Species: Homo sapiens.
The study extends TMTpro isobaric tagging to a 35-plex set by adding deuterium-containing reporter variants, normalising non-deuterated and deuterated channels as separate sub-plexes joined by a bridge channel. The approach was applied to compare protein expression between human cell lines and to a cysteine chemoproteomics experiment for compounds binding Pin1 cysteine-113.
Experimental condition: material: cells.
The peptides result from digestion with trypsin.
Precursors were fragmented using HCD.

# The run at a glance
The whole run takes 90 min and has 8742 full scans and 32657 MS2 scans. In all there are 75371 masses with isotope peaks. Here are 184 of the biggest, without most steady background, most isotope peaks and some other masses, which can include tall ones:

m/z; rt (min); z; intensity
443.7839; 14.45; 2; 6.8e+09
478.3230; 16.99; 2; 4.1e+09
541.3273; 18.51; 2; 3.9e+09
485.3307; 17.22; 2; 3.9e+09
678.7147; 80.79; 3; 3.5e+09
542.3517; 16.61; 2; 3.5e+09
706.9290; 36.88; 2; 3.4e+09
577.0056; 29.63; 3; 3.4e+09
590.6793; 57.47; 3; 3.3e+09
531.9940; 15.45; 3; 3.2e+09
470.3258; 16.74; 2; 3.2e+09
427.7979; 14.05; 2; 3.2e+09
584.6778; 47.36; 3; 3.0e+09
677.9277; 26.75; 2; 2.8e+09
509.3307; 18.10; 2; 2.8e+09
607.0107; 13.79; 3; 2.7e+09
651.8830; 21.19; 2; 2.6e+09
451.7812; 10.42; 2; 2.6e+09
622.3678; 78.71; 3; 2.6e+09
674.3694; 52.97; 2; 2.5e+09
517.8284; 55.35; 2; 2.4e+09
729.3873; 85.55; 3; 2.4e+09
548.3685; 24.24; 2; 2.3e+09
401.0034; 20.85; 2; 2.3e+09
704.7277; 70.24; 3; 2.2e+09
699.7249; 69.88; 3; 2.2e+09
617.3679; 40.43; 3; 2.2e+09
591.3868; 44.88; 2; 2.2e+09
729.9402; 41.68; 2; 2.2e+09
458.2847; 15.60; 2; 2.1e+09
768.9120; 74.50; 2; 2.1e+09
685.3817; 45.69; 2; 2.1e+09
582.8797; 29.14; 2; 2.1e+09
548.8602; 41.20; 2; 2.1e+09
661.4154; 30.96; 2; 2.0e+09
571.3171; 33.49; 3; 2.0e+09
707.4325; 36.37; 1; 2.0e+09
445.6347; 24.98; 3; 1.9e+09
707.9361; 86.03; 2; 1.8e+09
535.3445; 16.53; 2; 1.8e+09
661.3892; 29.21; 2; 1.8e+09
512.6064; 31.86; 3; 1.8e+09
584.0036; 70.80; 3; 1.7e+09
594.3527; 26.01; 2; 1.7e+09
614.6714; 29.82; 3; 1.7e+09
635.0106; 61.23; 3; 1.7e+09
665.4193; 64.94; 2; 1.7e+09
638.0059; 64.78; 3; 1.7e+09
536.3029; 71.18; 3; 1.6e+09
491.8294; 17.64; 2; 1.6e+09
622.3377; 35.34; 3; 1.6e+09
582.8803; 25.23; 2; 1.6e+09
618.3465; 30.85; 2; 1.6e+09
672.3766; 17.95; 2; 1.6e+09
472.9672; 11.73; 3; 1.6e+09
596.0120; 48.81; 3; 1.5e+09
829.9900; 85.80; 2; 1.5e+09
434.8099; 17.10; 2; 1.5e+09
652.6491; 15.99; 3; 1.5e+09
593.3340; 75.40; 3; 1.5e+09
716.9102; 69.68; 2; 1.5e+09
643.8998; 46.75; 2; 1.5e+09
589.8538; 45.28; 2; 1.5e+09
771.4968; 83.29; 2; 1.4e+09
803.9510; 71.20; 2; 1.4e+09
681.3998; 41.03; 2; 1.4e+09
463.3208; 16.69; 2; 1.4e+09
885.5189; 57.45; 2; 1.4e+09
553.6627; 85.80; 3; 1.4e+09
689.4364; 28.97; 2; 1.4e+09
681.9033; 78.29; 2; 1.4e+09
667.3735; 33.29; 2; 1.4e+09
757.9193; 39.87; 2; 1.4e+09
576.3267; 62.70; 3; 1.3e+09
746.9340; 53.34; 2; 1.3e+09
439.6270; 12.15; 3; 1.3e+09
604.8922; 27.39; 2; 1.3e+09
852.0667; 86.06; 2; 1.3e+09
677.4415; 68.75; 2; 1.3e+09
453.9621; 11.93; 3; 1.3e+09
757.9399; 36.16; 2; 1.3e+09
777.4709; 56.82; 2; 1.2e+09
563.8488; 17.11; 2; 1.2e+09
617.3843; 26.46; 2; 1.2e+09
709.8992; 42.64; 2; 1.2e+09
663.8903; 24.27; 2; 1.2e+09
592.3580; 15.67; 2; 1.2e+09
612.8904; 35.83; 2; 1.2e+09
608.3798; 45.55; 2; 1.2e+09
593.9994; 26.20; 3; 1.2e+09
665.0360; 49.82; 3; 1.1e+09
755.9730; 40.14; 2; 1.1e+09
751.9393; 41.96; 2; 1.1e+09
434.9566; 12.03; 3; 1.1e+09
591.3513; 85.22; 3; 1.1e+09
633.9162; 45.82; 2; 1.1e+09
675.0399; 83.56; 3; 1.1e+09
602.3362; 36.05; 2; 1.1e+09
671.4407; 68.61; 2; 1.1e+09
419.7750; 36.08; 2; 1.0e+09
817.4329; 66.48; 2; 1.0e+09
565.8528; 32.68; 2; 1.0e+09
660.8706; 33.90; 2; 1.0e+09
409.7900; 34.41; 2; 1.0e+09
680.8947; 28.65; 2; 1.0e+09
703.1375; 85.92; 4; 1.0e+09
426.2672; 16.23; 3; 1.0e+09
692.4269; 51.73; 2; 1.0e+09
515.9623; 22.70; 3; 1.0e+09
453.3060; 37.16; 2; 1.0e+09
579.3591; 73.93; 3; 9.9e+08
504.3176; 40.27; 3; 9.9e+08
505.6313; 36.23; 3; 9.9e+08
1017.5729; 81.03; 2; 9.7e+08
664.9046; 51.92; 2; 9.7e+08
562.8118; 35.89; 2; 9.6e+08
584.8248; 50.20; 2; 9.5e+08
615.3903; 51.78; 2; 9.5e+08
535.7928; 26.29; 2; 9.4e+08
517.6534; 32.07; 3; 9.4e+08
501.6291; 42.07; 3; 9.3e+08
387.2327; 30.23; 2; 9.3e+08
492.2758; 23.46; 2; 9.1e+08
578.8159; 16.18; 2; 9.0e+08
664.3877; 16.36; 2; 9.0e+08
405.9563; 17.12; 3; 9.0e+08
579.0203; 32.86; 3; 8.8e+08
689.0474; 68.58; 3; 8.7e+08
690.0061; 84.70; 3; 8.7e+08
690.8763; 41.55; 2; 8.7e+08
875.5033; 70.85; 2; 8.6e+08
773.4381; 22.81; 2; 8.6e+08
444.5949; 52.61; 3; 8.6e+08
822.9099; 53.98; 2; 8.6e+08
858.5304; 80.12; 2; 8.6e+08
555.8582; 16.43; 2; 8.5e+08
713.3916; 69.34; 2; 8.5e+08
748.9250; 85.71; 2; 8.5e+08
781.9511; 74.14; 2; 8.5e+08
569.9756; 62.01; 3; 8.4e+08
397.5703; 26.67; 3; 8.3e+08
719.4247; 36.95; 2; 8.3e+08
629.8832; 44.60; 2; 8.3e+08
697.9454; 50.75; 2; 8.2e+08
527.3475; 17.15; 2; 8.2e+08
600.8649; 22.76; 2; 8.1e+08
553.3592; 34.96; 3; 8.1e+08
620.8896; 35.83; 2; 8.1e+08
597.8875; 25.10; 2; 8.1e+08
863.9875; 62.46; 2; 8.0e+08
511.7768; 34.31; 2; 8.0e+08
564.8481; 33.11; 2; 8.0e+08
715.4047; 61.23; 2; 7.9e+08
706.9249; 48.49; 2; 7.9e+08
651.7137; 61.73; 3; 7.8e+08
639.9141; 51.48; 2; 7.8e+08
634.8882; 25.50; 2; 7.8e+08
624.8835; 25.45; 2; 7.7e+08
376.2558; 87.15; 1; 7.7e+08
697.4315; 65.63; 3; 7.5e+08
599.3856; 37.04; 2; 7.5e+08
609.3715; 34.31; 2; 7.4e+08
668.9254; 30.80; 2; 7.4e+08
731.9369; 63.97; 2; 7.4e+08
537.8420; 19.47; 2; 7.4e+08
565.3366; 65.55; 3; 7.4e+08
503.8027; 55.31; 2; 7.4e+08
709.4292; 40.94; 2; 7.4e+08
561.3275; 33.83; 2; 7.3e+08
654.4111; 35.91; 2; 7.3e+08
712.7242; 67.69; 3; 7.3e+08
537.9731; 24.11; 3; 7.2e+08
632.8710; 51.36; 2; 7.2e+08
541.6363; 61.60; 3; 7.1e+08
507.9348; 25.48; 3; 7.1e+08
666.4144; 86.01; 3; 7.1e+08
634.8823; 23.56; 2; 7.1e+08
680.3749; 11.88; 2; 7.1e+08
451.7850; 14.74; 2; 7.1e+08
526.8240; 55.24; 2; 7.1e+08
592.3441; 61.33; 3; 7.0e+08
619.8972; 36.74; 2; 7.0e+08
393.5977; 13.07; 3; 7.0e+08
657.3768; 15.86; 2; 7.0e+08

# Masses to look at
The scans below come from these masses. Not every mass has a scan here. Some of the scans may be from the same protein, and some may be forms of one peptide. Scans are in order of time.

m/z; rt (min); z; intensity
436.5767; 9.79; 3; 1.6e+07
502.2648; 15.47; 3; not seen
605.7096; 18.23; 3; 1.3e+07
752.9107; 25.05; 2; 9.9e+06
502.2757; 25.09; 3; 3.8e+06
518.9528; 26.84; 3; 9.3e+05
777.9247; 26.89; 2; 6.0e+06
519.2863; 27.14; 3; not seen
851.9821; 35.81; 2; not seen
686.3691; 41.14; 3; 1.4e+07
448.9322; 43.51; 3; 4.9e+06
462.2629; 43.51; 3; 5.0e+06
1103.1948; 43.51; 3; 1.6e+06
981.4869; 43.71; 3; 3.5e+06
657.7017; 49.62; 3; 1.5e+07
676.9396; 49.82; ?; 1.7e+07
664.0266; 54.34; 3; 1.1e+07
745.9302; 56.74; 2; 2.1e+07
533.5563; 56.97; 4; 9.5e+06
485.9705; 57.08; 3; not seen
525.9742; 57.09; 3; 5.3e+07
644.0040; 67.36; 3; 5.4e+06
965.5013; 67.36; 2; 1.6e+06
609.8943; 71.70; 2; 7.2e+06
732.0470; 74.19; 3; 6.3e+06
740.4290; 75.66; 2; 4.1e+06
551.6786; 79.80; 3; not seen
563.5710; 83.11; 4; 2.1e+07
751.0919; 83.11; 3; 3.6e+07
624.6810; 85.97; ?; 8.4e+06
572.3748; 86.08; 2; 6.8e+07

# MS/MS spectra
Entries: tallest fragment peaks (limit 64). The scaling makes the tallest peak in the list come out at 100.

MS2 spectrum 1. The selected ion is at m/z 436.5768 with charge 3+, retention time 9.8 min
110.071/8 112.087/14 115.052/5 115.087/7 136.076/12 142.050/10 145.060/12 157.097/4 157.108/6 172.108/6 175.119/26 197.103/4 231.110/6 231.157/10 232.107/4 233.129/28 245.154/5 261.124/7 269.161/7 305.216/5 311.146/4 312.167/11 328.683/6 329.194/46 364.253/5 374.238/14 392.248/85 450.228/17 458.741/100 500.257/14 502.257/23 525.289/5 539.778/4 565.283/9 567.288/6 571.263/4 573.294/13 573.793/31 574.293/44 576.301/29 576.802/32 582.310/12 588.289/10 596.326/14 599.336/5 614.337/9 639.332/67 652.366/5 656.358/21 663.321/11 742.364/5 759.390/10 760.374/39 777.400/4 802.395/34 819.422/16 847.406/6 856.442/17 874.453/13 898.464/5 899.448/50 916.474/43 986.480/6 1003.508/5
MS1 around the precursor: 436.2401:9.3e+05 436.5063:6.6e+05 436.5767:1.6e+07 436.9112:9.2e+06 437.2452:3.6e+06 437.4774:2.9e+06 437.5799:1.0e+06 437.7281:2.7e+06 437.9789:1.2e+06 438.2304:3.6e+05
Assigned peaks: {"175.119": "y1 +R", "329.194": "y3 +PG", "599.336": "y6 +GGR", "656.358": "y7 +G", "328.683": "y7 2+", "819.422": "y8 +Y", "916.474": "y9 +P", "458.741": "y9 2+", "392.248": "b1 +(+304.21)-S", "652.366": "b3 +PY", "157.108": "y1-H2O", "312.167": "y3-NH3", "525.289": "y5-NH3", "582.310": "y6-NH3", "639.332": "y7-NH3", "802.395": "y8-NH3", "899.448": "y9-NH3", "450.228": "y9-NH3 2+", "364.253": "a1", "233.129": "PY-CO internal", "261.124": "PY internal", "588.289": "PYGGGR internal", "112.087": "imm(R-NH3)", "136.076": "imm(Y)", "305.216": "cleaved tag"}
Candidate: (+304.21)-SPYGGGRPGR [0.99]

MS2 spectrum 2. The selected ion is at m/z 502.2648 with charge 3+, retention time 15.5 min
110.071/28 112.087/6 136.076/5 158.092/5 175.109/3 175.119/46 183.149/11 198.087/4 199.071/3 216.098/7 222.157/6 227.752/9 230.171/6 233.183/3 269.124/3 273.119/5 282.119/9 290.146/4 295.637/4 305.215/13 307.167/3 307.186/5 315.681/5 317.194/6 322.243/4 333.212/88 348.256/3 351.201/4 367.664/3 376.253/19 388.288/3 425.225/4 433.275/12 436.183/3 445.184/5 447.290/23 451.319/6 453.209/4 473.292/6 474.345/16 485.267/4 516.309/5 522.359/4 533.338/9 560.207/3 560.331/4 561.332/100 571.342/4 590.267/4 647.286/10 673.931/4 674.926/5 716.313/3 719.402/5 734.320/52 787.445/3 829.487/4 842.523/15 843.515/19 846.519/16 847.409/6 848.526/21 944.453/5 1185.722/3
Assigned peaks: {"175.119": "y1 +R", "290.146": "y2 +D", "453.209": "y3 +Y", "590.267": "y4 +H", "295.637": "y4 2+", "647.286": "y5 +G", "734.320": "y6 +S", "367.664": "y6 2+", "847.409": "y7 +I", "944.453": "y8 +P", "376.253": "b1 +(+304.21)-A", "447.290": "b2 +A", "561.332": "b3 +N", "158.092": "y1-NH3", "273.119": "y2-NH3", "436.183": "y3-NH3", "716.313": "y6-H2O", "348.256": "a1", "533.338": "a3", "282.119": "SGH internal", "445.184": "SGHY internal", "110.071": "imm(H)", "112.087": "imm(R-NH3)", "136.076": "imm(Y)", "305.215": "cleaved tag"}
Candidate: (+304.21)-AANPISGHYDR [0.99]

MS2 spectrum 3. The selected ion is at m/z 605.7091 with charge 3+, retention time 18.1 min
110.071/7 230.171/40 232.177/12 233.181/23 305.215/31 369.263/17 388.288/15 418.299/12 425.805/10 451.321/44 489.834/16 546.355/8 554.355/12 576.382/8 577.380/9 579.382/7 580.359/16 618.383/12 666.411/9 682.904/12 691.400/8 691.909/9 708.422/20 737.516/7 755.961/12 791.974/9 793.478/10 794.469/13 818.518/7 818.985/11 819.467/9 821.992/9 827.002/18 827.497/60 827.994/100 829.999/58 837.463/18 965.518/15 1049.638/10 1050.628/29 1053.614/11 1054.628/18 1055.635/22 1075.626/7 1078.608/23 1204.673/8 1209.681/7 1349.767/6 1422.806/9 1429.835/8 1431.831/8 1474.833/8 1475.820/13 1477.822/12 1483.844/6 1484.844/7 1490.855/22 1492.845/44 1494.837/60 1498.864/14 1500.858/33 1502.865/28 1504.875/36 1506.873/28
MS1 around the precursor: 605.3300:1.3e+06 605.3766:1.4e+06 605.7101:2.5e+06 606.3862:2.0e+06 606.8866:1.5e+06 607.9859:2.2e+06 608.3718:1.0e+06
Assigned peaks: {"451.321": "y1 +K(+304.21)", "580.359": "y2 +E", "708.422": "y3 +Q", "837.463": "y4 +E", "965.518": "y5 +Q", "1078.608": "y6 +L", "737.516": "b1 +(+304.21)-K(+304.21)", "369.263": "b1 2+", "425.805": "b2 2+ +L", "489.834": "b3 2+ +Q", "554.355": "b4 2+ +E", "618.383": "b5 2+ +Q", "682.904": "b6 2+ +E", "691.400": "y3-NH3", "305.215": "cleaved tag"}
Candidate: (+304.21)-K(+304.21)LQEQEK(+304.21) [0.99]

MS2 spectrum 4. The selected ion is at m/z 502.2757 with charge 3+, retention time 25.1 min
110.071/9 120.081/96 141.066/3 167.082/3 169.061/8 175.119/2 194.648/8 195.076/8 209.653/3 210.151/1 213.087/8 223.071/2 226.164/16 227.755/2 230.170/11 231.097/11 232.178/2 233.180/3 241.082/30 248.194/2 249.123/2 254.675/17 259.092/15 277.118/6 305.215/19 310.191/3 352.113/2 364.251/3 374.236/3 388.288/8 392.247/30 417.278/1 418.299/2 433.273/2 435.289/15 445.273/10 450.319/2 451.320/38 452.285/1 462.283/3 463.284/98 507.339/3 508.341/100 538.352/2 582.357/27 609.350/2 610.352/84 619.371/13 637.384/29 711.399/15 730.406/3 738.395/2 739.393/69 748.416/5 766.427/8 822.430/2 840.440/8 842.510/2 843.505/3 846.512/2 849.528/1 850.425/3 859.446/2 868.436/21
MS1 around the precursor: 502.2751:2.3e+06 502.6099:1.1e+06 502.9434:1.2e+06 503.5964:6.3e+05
Assigned peaks: {"451.320": "y1 +K(+304.21)", "226.164": "y1 2+", "508.341": "y2 +G", "254.675": "y2 2+", "637.384": "y3 +E", "766.427": "y4 +E", "392.247": "b1 +(+304.21)-S", "463.284": "b2 +A", "610.352": "b3 +F", "739.393": "b4 +E", "868.436": "b5 +E", "619.371": "y3-H2O", "310.191": "y3-H2O 2+", "748.416": "y4-H2O", "445.273": "b2-H2O", "850.425": "b5-H2O", "364.251": "a1", "435.289": "a2", "582.357": "a3", "711.399": "a4", "840.440": "a5", "231.097": "EE-CO internal", "241.082": "EE-H2O internal", "249.123": "FE-CO internal", "259.092": "EE internal", "277.118": "FE internal", "120.081": "imm(F)", "305.215": "cleaved tag"}
Candidate: (+304.21)-SAFEEEGK(+304.21) [0.99]

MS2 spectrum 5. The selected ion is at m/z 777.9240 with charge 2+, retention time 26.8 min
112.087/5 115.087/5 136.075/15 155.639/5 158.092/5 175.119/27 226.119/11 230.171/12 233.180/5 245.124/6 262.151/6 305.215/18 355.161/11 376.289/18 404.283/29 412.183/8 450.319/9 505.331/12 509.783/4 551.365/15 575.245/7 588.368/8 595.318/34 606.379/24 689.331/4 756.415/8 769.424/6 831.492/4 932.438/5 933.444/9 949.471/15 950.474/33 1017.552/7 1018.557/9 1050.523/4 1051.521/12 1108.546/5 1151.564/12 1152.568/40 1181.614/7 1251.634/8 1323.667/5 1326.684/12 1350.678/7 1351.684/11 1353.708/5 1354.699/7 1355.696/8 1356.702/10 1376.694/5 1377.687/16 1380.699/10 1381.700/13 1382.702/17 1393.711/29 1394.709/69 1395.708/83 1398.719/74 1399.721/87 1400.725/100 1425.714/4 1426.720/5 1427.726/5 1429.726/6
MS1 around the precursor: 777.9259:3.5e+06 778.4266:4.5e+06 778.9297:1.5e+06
Assigned peaks: {"175.119": "y1 +R", "262.151": "y2 +S", "595.318": "y5 +GYI", "949.471": "y8 +PQE", "1050.523": "y9 +T", "1151.564": "y10 +T", "404.283": "b1 +(+304.21)-V", "505.331": "b2 +T", "606.379": "b3 +T", "831.492": "b5 +PQ", "1017.552": "b7 +EG", "158.092": "y1-NH3", "245.124": "y2-NH3", "932.438": "y8-NH3", "588.368": "b3-H2O", "376.289": "a1", "355.161": "PQE internal", "412.183": "PQEG internal", "575.245": "PQEGY internal", "112.087": "imm(R-NH3)", "136.075": "imm(Y)", "305.215": "cleaved tag"}
Candidate: (+304.21)-VTTPQEGYISR [0.99]

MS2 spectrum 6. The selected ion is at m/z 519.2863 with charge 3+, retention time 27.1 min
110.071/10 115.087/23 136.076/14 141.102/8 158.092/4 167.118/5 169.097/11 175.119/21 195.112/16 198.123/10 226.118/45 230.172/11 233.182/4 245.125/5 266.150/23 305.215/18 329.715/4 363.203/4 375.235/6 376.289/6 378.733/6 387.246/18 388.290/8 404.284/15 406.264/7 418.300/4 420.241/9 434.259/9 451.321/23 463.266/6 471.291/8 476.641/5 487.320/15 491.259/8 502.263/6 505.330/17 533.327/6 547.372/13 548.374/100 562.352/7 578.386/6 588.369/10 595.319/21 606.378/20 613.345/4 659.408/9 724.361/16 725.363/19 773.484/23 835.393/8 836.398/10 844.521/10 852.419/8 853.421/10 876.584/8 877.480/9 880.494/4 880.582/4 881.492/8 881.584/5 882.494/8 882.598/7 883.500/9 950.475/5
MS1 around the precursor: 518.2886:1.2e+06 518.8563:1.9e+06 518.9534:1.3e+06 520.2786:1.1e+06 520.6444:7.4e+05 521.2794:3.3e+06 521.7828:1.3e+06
Assigned peaks: {"175.119": "y1 +R", "375.235": "y3 +IS", "595.319": "y5 +GY", "724.361": "y6 +E", "852.419": "y7 +Q", "404.284": "b1 +(+304.21)-V", "505.330": "b2 +T", "606.378": "b3 +T", "158.092": "y1-NH3", "245.125": "y2-NH3", "835.393": "y7-NH3", "487.320": "b2-H2O", "588.369": "b3-H2O", "376.289": "a1", "578.386": "a3", "136.076": "imm(Y)", "305.215": "cleaved tag", "725.363": "y6 isotope", "836.398": "y7-NH3 isotope", "853.421": "y7 isotope"}
Candidate: (+304.21)-VTTPQEGYISR as its M+1 isotope [0.99]

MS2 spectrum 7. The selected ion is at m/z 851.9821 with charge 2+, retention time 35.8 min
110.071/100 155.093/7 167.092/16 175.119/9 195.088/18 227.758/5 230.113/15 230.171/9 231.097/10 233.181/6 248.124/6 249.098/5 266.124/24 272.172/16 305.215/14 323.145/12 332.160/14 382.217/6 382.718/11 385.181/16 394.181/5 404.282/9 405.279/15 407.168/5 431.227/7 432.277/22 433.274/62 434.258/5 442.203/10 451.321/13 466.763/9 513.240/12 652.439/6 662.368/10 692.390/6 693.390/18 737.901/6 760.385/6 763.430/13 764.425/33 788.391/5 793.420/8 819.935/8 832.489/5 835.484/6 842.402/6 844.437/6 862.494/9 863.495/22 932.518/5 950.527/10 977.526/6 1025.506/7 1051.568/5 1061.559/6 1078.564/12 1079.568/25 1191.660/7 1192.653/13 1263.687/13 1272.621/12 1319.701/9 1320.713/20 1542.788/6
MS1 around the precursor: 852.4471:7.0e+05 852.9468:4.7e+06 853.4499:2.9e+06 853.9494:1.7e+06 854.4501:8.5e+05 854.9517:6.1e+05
Assigned peaks: none
Candidate: not identified

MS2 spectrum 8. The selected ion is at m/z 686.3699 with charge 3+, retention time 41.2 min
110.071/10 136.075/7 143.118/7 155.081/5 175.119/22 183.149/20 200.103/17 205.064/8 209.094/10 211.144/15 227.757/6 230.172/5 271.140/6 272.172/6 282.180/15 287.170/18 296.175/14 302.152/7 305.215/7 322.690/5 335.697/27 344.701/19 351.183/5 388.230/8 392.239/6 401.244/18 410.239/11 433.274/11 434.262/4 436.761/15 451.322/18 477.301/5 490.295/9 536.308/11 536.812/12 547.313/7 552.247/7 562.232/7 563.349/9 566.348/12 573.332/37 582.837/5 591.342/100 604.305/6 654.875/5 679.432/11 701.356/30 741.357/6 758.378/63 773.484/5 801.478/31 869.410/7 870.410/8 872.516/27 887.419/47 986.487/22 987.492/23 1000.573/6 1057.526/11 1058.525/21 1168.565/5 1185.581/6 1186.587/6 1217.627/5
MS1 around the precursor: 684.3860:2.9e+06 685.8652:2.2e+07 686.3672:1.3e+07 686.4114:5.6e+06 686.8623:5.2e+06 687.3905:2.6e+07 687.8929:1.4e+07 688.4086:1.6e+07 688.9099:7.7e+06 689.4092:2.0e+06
Assigned peaks: {"175.119": "y1 +R", "388.230": "y3 +NV", "604.305": "y5 +SE", "701.356": "y6 +P", "351.183": "y6 2+", "758.378": "y7 +G", "887.419": "y8 +E", "986.487": "y9 +V", "1057.526": "y10 +A", "1185.581": "y11 +Q", "433.274": "b1 +(+304.21)-Q", "490.295": "b2 +G", "591.342": "b3 +T", "801.478": "b5 +PL", "872.516": "b6 +A", "1000.573": "b7 +Q", "741.357": "y7-NH3", "869.410": "y8-H2O", "1168.565": "y11-NH3", "573.332": "b3-H2O", "563.349": "a3", "773.484": "a5", "155.081": "GP internal", "183.149": "PL-CO internal", "200.103": "AQ internal", "211.144": "PL internal", "271.140": "AQA internal", "282.180": "PLA internal", "410.239": "PLAQ internal", "305.215": "cleaved tag", "870.410": "y8-H2O isotope", "987.492": "y9 isotope", "1186.587": "y11 isotope"}
Candidate: (+304.21)-QGTPLAQAVEGPSENVR [0.99]

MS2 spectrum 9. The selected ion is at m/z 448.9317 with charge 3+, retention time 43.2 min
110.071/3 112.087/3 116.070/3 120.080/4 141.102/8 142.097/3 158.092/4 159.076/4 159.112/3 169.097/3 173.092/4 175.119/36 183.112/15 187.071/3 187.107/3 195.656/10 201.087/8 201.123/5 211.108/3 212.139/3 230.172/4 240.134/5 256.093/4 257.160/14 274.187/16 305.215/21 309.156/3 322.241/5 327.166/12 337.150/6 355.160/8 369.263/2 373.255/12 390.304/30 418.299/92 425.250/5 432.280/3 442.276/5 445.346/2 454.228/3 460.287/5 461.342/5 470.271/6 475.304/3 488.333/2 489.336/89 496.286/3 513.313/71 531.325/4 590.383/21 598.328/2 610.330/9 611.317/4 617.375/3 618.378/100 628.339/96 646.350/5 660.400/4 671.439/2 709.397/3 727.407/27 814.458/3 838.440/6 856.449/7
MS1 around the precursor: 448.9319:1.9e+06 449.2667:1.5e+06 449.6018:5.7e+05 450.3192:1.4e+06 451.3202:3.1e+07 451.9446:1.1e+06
Assigned peaks: none
Candidate: no peptide assigned

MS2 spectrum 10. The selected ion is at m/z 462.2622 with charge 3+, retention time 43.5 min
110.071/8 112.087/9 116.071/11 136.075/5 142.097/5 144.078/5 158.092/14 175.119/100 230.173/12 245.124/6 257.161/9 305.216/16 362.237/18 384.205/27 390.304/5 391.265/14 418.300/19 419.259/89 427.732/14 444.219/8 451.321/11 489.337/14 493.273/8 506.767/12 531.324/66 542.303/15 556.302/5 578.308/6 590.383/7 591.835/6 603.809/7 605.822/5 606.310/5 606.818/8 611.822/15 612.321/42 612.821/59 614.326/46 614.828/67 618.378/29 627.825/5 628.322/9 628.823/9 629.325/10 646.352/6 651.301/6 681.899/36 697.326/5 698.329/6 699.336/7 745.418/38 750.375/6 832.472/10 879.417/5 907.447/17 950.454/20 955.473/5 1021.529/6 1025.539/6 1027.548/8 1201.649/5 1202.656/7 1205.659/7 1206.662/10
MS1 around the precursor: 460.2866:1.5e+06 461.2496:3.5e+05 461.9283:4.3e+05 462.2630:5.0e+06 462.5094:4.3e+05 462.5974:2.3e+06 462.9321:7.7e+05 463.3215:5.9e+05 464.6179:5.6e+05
Assigned peaks: {"175.119": "y1 +R", "531.324": "y5", "384.205": "y7 2+ +VD(+21.98)", "418.300": "b1 +(+304.21)-I", "489.337": "b2 +A", "618.378": "b3 +E", "158.092": "y1-NH3", "257.161": "y2-NH3", "651.301": "y6-NH3", "750.375": "y7-NH3", "879.417": "y8-NH3", "950.454": "y9-NH3", "390.304": "a1", "590.383": "a3", "112.087": "imm(R-NH3)", "305.216": "cleaved tag"}
Candidate: (+304.21)-IAEVDASVVR with a sodium ion in place of a proton (+21.982 Da); the site is not settled [0.90]

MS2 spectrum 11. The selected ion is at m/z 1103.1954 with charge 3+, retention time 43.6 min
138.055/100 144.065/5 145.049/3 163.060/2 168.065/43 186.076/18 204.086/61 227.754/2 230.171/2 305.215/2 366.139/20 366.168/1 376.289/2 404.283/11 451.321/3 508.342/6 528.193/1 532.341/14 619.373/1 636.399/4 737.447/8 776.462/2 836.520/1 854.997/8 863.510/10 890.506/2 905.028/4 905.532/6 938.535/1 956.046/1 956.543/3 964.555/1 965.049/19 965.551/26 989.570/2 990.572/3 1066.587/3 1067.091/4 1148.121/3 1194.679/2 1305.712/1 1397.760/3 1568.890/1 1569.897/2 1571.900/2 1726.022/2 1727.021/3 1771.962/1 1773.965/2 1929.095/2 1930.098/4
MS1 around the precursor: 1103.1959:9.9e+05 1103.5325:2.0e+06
Assigned peaks: {"451.321": "y1 +K(+304.21)", "508.342": "y2 +G", "636.399": "y3 +Q", "737.447": "y4 +T", "836.520": "y5 +V", "1194.679": "y8 +PFN", "404.283": "b1 +(+304.21)-V", "532.341": "b2 +Q", "776.462": "b4 +PF", "890.506": "b5 +N", "989.570": "b6 +V", "619.373": "y3-NH3", "1305.712": "y9-NH3", "376.289": "a1", "138.055": "oxonium HexNAc fragment", "144.065": "oxonium HexNAc fragment", "168.065": "oxonium HexNAc-2H2O", "186.076": "oxonium HexNAc-H2O", "204.086": "oxonium HexNAc", "366.139": "oxonium HexHexNAc", "528.193": "oxonium Hex2HexNAc", "863.510": "Y0 2+", "965.049": "Y1 2+", "1066.587": "Y2 2+", "1726.022": "Y0", "1929.095": "Y1", "305.215": "cleaved tag", "965.551": "Y1 2+ isotope", "990.572": "b6 isotope", "1067.091": "Y2 2+ isotope", "1727.021": "Y0 isotope", "1930.098": "Y1 isotope"}
Candidate: (+304.21)-VQPFN(+1581.56)VTQGK(+304.21) [0.90]

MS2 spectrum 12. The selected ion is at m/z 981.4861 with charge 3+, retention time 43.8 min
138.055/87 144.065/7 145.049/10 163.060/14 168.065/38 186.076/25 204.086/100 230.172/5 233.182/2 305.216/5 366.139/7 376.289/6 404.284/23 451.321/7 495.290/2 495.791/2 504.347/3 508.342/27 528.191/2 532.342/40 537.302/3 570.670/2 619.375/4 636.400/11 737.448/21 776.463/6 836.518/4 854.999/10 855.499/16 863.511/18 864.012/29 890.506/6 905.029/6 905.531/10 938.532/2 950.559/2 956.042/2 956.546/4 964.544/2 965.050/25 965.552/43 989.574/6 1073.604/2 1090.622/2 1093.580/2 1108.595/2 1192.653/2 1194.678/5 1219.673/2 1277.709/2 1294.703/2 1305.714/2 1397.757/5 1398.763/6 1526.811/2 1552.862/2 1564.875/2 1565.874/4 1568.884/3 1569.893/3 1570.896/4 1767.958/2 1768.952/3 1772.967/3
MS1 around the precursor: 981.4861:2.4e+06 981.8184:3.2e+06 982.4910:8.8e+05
Assigned peaks: {"451.321": "y1 +K(+304.21)", "508.342": "y2 +G", "636.400": "y3 +Q", "737.448": "y4 +T", "836.518": "y5 +V", "950.559": "y6 +N", "1194.678": "y8 +PF", "404.284": "b1 +(+304.21)-V", "532.342": "b2 +Q", "776.463": "b4 +PF", "890.506": "b5 +N", "989.574": "b6 +V", "1090.622": "b7 +T", "619.375": "y3-NH3", "1305.714": "y9-NH3", "1073.604": "b7-NH3", "376.289": "a1", "504.347": "a2", "138.055": "oxonium HexNAc fragment", "144.065": "oxonium HexNAc fragment", "168.065": "oxonium HexNAc-2H2O", "186.076": "oxonium HexNAc-H2O", "204.086": "oxonium HexNAc", "366.139": "oxonium HexHexNAc", "528.191": "oxonium Hex2HexNAc", "863.511": "Y0 2+", "965.050": "Y1 2+", "305.216": "cleaved tag", "864.012": "Y0 2+ isotope", "965.552": "Y1 2+ isotope"}
Candidate: (+304.21)-VQPFN(+1216.42)VTQGK(+304.21) [0.90]

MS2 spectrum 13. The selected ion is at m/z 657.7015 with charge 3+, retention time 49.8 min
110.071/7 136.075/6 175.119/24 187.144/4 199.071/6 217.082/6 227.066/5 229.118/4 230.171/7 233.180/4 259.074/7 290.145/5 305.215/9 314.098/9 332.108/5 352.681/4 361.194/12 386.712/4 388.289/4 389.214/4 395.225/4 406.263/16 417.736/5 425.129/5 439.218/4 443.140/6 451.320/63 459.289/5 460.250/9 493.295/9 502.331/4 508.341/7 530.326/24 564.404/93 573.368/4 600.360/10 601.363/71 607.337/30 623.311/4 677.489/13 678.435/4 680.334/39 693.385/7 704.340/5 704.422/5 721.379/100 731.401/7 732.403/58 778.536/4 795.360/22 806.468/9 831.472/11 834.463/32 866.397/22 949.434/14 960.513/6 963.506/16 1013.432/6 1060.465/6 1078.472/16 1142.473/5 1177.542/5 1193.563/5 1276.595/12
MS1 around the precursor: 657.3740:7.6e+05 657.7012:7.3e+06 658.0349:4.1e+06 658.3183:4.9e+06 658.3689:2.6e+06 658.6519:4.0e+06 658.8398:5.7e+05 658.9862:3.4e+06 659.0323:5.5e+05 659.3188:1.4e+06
Assigned peaks: {"451.320": "y1 +K(+304.21)", "564.404": "y2 +L", "677.489": "y3 +I", "778.536": "y4 +T", "406.263": "b1 +(+304.21)-T", "493.295": "b2 +S", "607.337": "b3 +N", "721.379": "b4 +N", "834.463": "b5 +I", "963.506": "b6 +E", "1193.563": "b8 +DD", "1276.595": "b9-H2O", "693.385": "a4", "806.468": "a5", "199.071": "DT-H2O internal", "217.082": "DT internal", "314.098": "DDT-H2O internal", "332.108": "DDT internal", "305.215": "cleaved tag"}
Candidate: (+304.21)-TSNNIEDDTILK(+304.21) [0.99]

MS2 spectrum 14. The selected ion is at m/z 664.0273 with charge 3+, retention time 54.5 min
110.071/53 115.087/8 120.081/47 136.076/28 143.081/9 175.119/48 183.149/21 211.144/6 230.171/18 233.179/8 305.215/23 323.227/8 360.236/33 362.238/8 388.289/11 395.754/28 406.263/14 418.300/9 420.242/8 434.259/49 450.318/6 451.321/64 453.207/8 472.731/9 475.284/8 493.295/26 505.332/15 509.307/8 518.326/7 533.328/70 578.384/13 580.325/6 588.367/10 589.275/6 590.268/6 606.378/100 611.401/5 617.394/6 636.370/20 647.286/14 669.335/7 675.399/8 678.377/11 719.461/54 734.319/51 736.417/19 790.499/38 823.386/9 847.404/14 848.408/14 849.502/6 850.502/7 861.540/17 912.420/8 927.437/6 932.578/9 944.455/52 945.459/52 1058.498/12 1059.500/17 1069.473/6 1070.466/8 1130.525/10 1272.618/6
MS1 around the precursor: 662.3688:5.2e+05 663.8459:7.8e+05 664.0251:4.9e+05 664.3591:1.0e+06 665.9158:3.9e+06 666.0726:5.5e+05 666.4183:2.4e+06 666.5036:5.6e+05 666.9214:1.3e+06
Relative to scan 2, the neutral mass is about 485.29 Da heavier. The peaks in common include that scan's y1, y3, y4, y5, y6, y7 and y8. Shifted by that mass: that scan's b1 to 861.540 (b6 here), b2 to 932.578 (b7 here).
Assigned peaks: {"175.119": "y1 +R", "453.207": "y3 +YD", "590.268": "y4 +H", "647.286": "y5 +G", "734.319": "y6 +S", "847.404": "y7 +I", "944.455": "y8 +P", "472.731": "y8 2+", "1058.498": "y9 +N", "406.263": "b1 +(+304.21)-T", "493.295": "b2 +S", "606.378": "b3 +I", "719.461": "b4 +L", "790.499": "b5 +A", "861.540": "b6 +A", "932.578": "b7 +A", "927.437": "y8-NH3", "475.284": "b2-H2O", "588.367": "b3-H2O", "578.384": "a3", "115.087": "AA-CO internal", "143.081": "AA internal", "183.149": "PI-CO internal", "211.144": "PI internal", "110.071": "imm(H)", "136.076": "imm(Y)", "305.215": "cleaved tag", "848.408": "y7 isotope", "945.459": "y8 isotope"}
Candidate: (+304.21)-TSILAAANPISGHYDR [0.99]

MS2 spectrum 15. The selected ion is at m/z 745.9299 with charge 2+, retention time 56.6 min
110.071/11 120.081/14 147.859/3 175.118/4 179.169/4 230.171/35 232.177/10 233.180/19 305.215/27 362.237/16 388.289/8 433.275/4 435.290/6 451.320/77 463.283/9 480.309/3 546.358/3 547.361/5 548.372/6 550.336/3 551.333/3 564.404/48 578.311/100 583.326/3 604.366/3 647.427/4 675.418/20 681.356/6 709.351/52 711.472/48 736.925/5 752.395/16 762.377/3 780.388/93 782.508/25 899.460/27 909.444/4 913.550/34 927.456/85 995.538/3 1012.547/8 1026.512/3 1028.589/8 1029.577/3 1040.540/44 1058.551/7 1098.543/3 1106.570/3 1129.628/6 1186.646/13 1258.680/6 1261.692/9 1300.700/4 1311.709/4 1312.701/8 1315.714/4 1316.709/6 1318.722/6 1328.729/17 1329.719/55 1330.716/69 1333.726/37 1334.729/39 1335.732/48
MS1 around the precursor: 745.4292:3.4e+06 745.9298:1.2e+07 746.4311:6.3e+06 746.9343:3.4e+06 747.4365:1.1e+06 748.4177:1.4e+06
Assigned peaks: {"451.320": "y1 +K(+304.21)", "564.404": "y2 +L", "711.472": "y3 +F", "782.508": "y4 +A", "913.550": "y5 +M", "1129.628": "y7 +TD", "362.237": "b1 +(+304.21)-G", "463.283": "b2 +T", "578.311": "b3 +D", "709.351": "b4 +M", "780.388": "b5 +A", "927.456": "b6 +F", "1040.540": "b7 +L", "762.377": "b5-H2O", "909.444": "b6-H2O", "435.290": "a2", "681.356": "a4", "752.395": "a5", "899.460": "a6", "1012.547": "a7", "736.925": "parent-H2O 2+", "120.081": "imm(F)", "305.215": "cleaved tag"}
Candidate: (+304.21)-GTDMAFLK(+304.21) [0.99]

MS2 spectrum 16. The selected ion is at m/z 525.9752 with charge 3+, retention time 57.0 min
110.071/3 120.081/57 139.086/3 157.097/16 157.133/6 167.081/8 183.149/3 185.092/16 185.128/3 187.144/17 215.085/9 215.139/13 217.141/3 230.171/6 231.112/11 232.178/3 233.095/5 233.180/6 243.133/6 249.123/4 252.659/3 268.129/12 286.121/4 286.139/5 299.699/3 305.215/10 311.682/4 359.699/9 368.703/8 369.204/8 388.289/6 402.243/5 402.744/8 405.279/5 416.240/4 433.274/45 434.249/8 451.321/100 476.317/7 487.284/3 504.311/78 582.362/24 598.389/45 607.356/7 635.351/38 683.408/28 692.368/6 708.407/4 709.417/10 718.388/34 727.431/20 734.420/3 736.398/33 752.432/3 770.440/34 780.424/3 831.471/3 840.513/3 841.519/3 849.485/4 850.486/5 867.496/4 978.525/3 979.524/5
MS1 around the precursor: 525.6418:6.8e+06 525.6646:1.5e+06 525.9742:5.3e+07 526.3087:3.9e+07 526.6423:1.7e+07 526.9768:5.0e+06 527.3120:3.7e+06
Assigned peaks: {"451.321": "y1 +K(+304.21)", "598.389": "y2 +F", "299.699": "y2 2+", "727.431": "y3 +E", "840.513": "y4 +L", "433.274": "b1 +(+304.21)-Q", "504.311": "b2 +A", "635.351": "b3 +M", "736.398": "b4 +T", "849.485": "b5 +L", "978.525": "b6 +E", "709.417": "y3-H2O", "487.284": "b2-NH3", "718.388": "b4-H2O", "831.471": "b5-H2O", "405.279": "a1", "476.317": "a2", "607.356": "a3", "708.407": "a4", "187.144": "TL-CO internal", "215.085": "MT-H2O internal", "215.139": "TL internal", "233.095": "MT internal", "243.133": "LE internal", "120.081": "imm(F)", "305.215": "cleaved tag"}
Candidate: (+304.21)-QAMTLEFK(+304.21) [0.99]

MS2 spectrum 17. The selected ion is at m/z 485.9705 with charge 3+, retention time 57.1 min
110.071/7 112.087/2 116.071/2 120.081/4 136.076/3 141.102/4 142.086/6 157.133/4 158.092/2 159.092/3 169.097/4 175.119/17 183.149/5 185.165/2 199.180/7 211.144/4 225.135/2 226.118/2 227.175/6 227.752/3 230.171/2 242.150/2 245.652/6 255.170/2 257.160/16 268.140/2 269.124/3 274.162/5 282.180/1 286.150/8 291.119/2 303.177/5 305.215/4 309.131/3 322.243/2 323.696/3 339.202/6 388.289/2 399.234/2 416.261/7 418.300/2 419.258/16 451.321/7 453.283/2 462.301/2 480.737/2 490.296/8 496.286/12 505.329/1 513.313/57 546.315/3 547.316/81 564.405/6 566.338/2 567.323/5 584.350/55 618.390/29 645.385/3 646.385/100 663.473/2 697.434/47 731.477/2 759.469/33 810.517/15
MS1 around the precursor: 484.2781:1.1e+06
Assigned peaks: {"175.119": "y1 +R", "303.177": "y2 +Q", "416.261": "y3 +L", "513.313": "y4 +P", "257.160": "y4 2+", "584.350": "y5 +A", "697.434": "y6 +L", "810.517": "y7 +I", "419.258": "b1 +(+304.21)-N", "490.296": "b2 +A", "547.316": "b3 +G", "646.385": "b4 +V", "759.469": "b5 +I", "158.092": "y1-NH3", "286.150": "y2-NH3", "399.234": "y3-NH3", "496.286": "y4-NH3", "567.323": "y5-NH3", "462.301": "a2", "618.390": "a4", "731.477": "a5", "141.102": "AP-CO internal", "169.097": "AP internal", "183.149": "PL-CO internal", "199.180": "IL-CO internal", "211.144": "PL internal", "227.175": "IL internal", "242.150": "LQ internal", "282.180": "LAP internal", "339.202": "PLQ internal", "112.087": "imm(R-NH3)", "305.215": "cleaved tag"}
Candidate: (+304.21)-NAGVILAPLQR [0.99]

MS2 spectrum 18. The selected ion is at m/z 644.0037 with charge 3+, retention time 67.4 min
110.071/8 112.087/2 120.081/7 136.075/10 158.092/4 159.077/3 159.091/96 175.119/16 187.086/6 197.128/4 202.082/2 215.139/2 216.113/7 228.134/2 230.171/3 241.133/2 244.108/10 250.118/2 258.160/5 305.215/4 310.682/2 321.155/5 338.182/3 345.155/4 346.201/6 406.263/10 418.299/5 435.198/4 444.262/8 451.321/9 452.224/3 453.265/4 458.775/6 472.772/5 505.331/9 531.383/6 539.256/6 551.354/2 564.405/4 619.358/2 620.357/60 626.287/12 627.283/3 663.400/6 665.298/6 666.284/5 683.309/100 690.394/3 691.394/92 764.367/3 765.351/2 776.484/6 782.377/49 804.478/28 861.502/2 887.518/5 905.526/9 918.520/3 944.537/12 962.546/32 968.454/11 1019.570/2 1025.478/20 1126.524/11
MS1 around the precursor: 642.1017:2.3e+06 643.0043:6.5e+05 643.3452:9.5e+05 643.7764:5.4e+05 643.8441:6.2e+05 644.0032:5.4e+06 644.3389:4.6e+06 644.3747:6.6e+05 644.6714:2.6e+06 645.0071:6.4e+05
Assigned peaks: {"175.119": "y1 +R", "338.182": "y2 +Y", "452.224": "y3 +N", "539.256": "y4 +S", "626.287": "y5 +S", "683.309": "y6 +G", "782.377": "y7 +V", "968.454": "y8 +W", "1025.478": "y9 +G", "1126.524": "y10 +T", "406.263": "b1 +(+304.21)-T", "505.331": "b2 +V", "620.357": "b3 +D", "691.394": "b4 +A", "804.478": "b5 +L", "905.526": "b6 +T", "962.546": "b7 +G", "158.092": "y1-NH3", "321.155": "y2-NH3", "435.198": "y3-NH3", "665.298": "y6-H2O", "666.284": "y6-NH3", "764.367": "y7-H2O", "765.351": "y7-NH3", "887.518": "b6-H2O", "944.537": "b7-H2O", "663.400": "a4", "776.484": "a5", "159.077": "TG internal", "197.128": "LT-H2O internal", "202.082": "SN internal", "215.139": "LT internal", "216.113": "GW-CO internal", "244.108": "GW internal", "345.155": "TGW internal", "112.087": "imm(R-NH3)", "136.075": "imm(Y)", "159.091": "imm(W)", "305.215": "cleaved tag"}
Candidate: (+304.21)-TVDALTGWVGSSNYR [0.99]

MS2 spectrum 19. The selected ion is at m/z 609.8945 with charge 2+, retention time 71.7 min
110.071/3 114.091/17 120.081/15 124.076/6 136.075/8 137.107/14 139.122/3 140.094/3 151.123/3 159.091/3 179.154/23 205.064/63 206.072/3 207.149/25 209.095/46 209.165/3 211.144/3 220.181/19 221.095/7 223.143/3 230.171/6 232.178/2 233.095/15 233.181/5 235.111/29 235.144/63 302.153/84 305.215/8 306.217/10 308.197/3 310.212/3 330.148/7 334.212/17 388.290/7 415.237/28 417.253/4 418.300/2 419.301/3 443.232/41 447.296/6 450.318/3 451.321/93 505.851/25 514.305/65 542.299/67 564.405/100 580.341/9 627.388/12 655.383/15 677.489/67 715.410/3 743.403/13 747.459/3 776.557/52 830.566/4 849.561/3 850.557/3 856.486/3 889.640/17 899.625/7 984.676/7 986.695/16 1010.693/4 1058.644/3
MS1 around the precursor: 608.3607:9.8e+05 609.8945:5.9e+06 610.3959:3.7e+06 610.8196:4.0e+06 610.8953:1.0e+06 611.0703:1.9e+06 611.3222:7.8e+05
Assigned peaks: none
Candidate: unassigned

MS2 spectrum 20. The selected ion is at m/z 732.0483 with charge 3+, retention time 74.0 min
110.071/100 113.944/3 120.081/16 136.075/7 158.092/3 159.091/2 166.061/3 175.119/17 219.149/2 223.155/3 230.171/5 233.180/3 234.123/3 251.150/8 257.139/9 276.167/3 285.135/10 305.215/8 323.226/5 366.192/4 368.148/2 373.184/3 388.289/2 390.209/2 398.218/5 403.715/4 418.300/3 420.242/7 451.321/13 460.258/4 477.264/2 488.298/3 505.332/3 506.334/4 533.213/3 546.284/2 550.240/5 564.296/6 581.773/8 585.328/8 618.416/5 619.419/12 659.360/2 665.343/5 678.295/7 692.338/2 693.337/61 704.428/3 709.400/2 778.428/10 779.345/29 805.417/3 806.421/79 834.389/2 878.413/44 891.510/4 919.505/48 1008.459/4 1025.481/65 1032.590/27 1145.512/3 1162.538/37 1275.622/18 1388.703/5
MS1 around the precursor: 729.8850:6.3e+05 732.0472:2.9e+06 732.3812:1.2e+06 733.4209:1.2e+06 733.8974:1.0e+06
Assigned peaks: {"175.119": "y1 +R", "276.167": "y2 +T", "390.209": "y3 +N", "550.240": "y4 +C(+57.02)", "678.295": "y5 +Q", "779.345": "y6 +T", "878.413": "y7 +V", "1025.481": "y8 +F", "1162.538": "y9 +H", "581.773": "y9 2+", "1275.622": "y10 +L", "1388.703": "y11 +I", "420.242": "b1 +(+304.21)-D", "477.264": "b2 +G", "564.296": "b3 +S", "693.337": "b4 +E", "806.421": "b5 +L", "919.505": "b6 +I", "1032.590": "b7 +L", "585.328": "b8 2+ +H", "158.092": "y1-NH3", "373.184": "y3-NH3", "533.213": "y4-NH3", "1008.459": "y8-NH3", "1145.512": "y9-NH3", "546.284": "b3-H2O", "665.343": "a4", "778.428": "a5", "891.510": "a6", "223.155": "LH-CO internal", "251.150": "LH internal", "257.139": "HF-CO internal", "285.135": "HF internal", "398.218": "LHF internal", "110.071": "imm(H)", "120.081": "imm(F)", "305.215": "cleaved tag"}
Candidate: (+304.21)-DGSELILHFVTQC(+57.02)NTR [0.99]

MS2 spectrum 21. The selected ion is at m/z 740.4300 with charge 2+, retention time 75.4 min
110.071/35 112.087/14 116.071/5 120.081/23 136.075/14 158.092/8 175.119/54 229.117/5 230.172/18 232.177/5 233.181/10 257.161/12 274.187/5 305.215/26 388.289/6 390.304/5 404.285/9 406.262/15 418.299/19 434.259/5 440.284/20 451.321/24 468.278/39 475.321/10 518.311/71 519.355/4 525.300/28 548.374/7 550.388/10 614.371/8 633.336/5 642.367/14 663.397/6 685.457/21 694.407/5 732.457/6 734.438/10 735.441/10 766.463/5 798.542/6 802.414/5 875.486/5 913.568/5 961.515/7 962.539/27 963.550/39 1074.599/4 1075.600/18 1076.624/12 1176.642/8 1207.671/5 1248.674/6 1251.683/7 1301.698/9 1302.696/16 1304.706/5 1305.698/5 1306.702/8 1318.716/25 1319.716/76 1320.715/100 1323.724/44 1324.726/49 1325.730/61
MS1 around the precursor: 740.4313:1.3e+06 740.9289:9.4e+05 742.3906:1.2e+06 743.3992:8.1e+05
Assigned peaks: {"175.119": "y1 +R", "274.187": "y2 +V", "518.311": "y4 +IM", "633.336": "y5 +D", "961.515": "y9", "1074.599": "y10 +L", "406.262": "b1 +(+304.21)-T", "663.397": "b4 +LSG", "734.438": "b5 +A", "962.539": "b7 +LD", "158.092": "y1-NH3", "257.161": "y2-NH3", "112.087": "imm(R-NH3)", "305.215": "cleaved tag"}
Candidate: (+304.21)-TLSGALDIMVR [0.99]

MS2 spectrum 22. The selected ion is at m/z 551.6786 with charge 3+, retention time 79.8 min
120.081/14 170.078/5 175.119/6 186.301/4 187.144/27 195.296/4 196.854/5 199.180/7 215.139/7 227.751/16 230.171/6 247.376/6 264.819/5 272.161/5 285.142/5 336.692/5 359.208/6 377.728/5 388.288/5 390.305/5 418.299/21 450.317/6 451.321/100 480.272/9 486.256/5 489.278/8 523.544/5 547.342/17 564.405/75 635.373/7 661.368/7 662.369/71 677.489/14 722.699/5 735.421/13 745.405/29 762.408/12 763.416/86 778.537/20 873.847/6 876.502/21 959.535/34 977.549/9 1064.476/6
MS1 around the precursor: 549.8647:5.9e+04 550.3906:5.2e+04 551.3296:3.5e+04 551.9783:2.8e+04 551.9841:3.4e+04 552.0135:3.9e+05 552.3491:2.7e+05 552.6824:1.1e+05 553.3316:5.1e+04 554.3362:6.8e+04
Assigned peaks: none
Candidate: no peptide assigned

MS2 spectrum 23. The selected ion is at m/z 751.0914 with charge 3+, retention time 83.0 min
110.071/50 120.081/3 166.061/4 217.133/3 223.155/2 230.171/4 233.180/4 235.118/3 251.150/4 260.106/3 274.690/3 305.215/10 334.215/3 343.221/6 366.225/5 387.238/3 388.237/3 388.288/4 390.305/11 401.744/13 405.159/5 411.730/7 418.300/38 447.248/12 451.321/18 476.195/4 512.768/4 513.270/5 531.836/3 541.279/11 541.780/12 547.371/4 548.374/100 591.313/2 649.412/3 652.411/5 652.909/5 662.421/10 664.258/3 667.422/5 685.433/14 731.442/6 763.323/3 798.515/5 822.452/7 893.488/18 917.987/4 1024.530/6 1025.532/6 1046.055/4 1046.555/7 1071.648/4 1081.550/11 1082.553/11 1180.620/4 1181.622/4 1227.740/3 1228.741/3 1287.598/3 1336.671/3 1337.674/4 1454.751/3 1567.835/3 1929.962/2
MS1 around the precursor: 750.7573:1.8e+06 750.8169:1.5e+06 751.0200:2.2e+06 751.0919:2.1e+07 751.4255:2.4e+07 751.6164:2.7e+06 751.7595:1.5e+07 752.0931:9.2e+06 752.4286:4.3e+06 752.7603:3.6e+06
Assigned peaks: {"451.321": "y1 +K(+304.21)", "548.374": "y2 +P", "274.690": "y2 2+", "685.433": "y3 +H", "343.221": "y3 2+", "798.515": "y4 +I", "1071.648": "y7 +SSV", "1227.740": "y9 +GV", "418.300": "b1 +(+304.21)-L", "662.421": "b3 +PF", "822.452": "b4 +C(+57.02)", "893.488": "b5 +A", "1024.530": "b6 +M", "1081.550": "b7 +G", "1180.620": "b8 +V", "667.422": "y3-H2O", "1336.671": "b10-H2O", "390.305": "a1", "223.155": "IH-CO internal", "235.118": "HP internal", "251.150": "IH internal", "260.106": "AMG internal", "405.159": "PFC(+57.02) internal", "476.195": "PFC(+57.02)A internal", "664.258": "PFC(+57.02)AMG internal", "110.071": "imm(H)", "120.081": "imm(F)", "305.215": "cleaved tag", "1025.532": "b6 isotope", "1082.553": "b7 isotope", "1181.622": "b8 isotope", "1228.741": "y9 isotope", "1337.674": "b10-H2O isotope"}
Candidate: (+304.21)-LPFC(+57.02)AMGVSSVIHPK(+304.21) [0.99]

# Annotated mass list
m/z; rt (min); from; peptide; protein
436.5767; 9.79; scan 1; (+304.21)-SPYGGGRPGR; RPS9
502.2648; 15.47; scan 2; (+304.21)-AANPISGHYDR; MCM6
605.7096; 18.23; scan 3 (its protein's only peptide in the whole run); (+304.21)-K(+304.21)LQEQEK(+304.21); SPAG7 (or a close relative) (rests on one peptide)
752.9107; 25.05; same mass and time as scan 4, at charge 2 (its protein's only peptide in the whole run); (+304.21)-SAFEEEGK(+304.21); RAB3GAP1 (rests on one peptide)
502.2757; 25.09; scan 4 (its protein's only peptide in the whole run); (+304.21)-SAFEEEGK(+304.21); RAB3GAP1 (rests on one peptide)
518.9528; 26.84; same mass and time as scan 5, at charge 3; (+304.21)-VTTPQEGYISR; MON2
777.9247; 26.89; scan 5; (+304.21)-VTTPQEGYISR; MON2
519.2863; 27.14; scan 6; (+304.21)-VTTPQEGYISR as its M+1 isotope; MON2
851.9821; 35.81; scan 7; not assigned; -
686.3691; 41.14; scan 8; (+304.21)-QGTPLAQAVEGPSENVR; UQCRC1
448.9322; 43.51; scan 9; not assigned; -
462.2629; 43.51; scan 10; (+304.21)-IAEVDASVVR, carrying a sodium ion in place of a proton (+21.982 Da) at an undetermined site; UQCRC1
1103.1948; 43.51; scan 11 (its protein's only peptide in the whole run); (+304.21)-VQPFN(+1581.56)VTQGK(+304.21); LAMP2 (rests on one peptide)
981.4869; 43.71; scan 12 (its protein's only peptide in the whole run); (+304.21)-VQPFN(+1216.42)VTQGK(+304.21); LAMP2 (rests on one peptide)
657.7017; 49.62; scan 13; (+304.21)-TSNNIEDDTILK(+304.21); EDRF1
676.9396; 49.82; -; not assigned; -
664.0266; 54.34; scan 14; (+304.21)-TSILAAANPISGHYDR; MCM6
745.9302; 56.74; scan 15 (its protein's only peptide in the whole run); (+304.21)-GTDMAFLK(+304.21); METTL5 (rests on one peptide)
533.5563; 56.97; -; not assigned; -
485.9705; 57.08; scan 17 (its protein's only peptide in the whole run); (+304.21)-NAGVILAPLQR; NMNAT1 (rests on one peptide)
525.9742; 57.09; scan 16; (+304.21)-QAMTLEFK(+304.21); SHMT1
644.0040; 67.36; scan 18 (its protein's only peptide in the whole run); (+304.21)-TVDALTGWVGSSNYR; CLASP2 (rests on one peptide)
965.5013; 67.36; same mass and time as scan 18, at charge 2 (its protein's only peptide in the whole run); (+304.21)-TVDALTGWVGSSNYR; CLASP2 (rests on one peptide)
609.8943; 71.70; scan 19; not assigned; -
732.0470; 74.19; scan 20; (+304.21)-DGSELILHFVTQC(+57.02)NTR; COQ9
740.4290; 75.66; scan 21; (+304.21)-TLSGALDIMVR; EDRF1
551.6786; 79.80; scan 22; not assigned; -
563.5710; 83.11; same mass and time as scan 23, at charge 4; (+304.21)-LPFC(+57.02)AMGVSSVIHPK(+304.21); CPOX
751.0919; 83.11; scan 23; (+304.21)-LPFC(+57.02)AMGVSSVIHPK(+304.21); CPOX
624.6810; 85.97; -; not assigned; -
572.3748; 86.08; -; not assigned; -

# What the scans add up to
- Scans 2 and 14: 2 peptides of DNA replication licensing factor MCM6 (MCM6, Q14566). These scans cover residues 497-512 of its 821 residues.
- Scans 8 and 10: 2 peptides of Cytochrome b-c1 complex subunit 1, mitochondrial (UQCRC1, P31930). These scans cover residues 193-209 and 433-442 of its 480 residues.
- Scans 13 and 21: 2 peptides of Erythroid differentiation-related factor 1 (EDRF1, Q3B7T1). These scans cover residues 1103-1113 and 1181-1192 of its 1238 residues.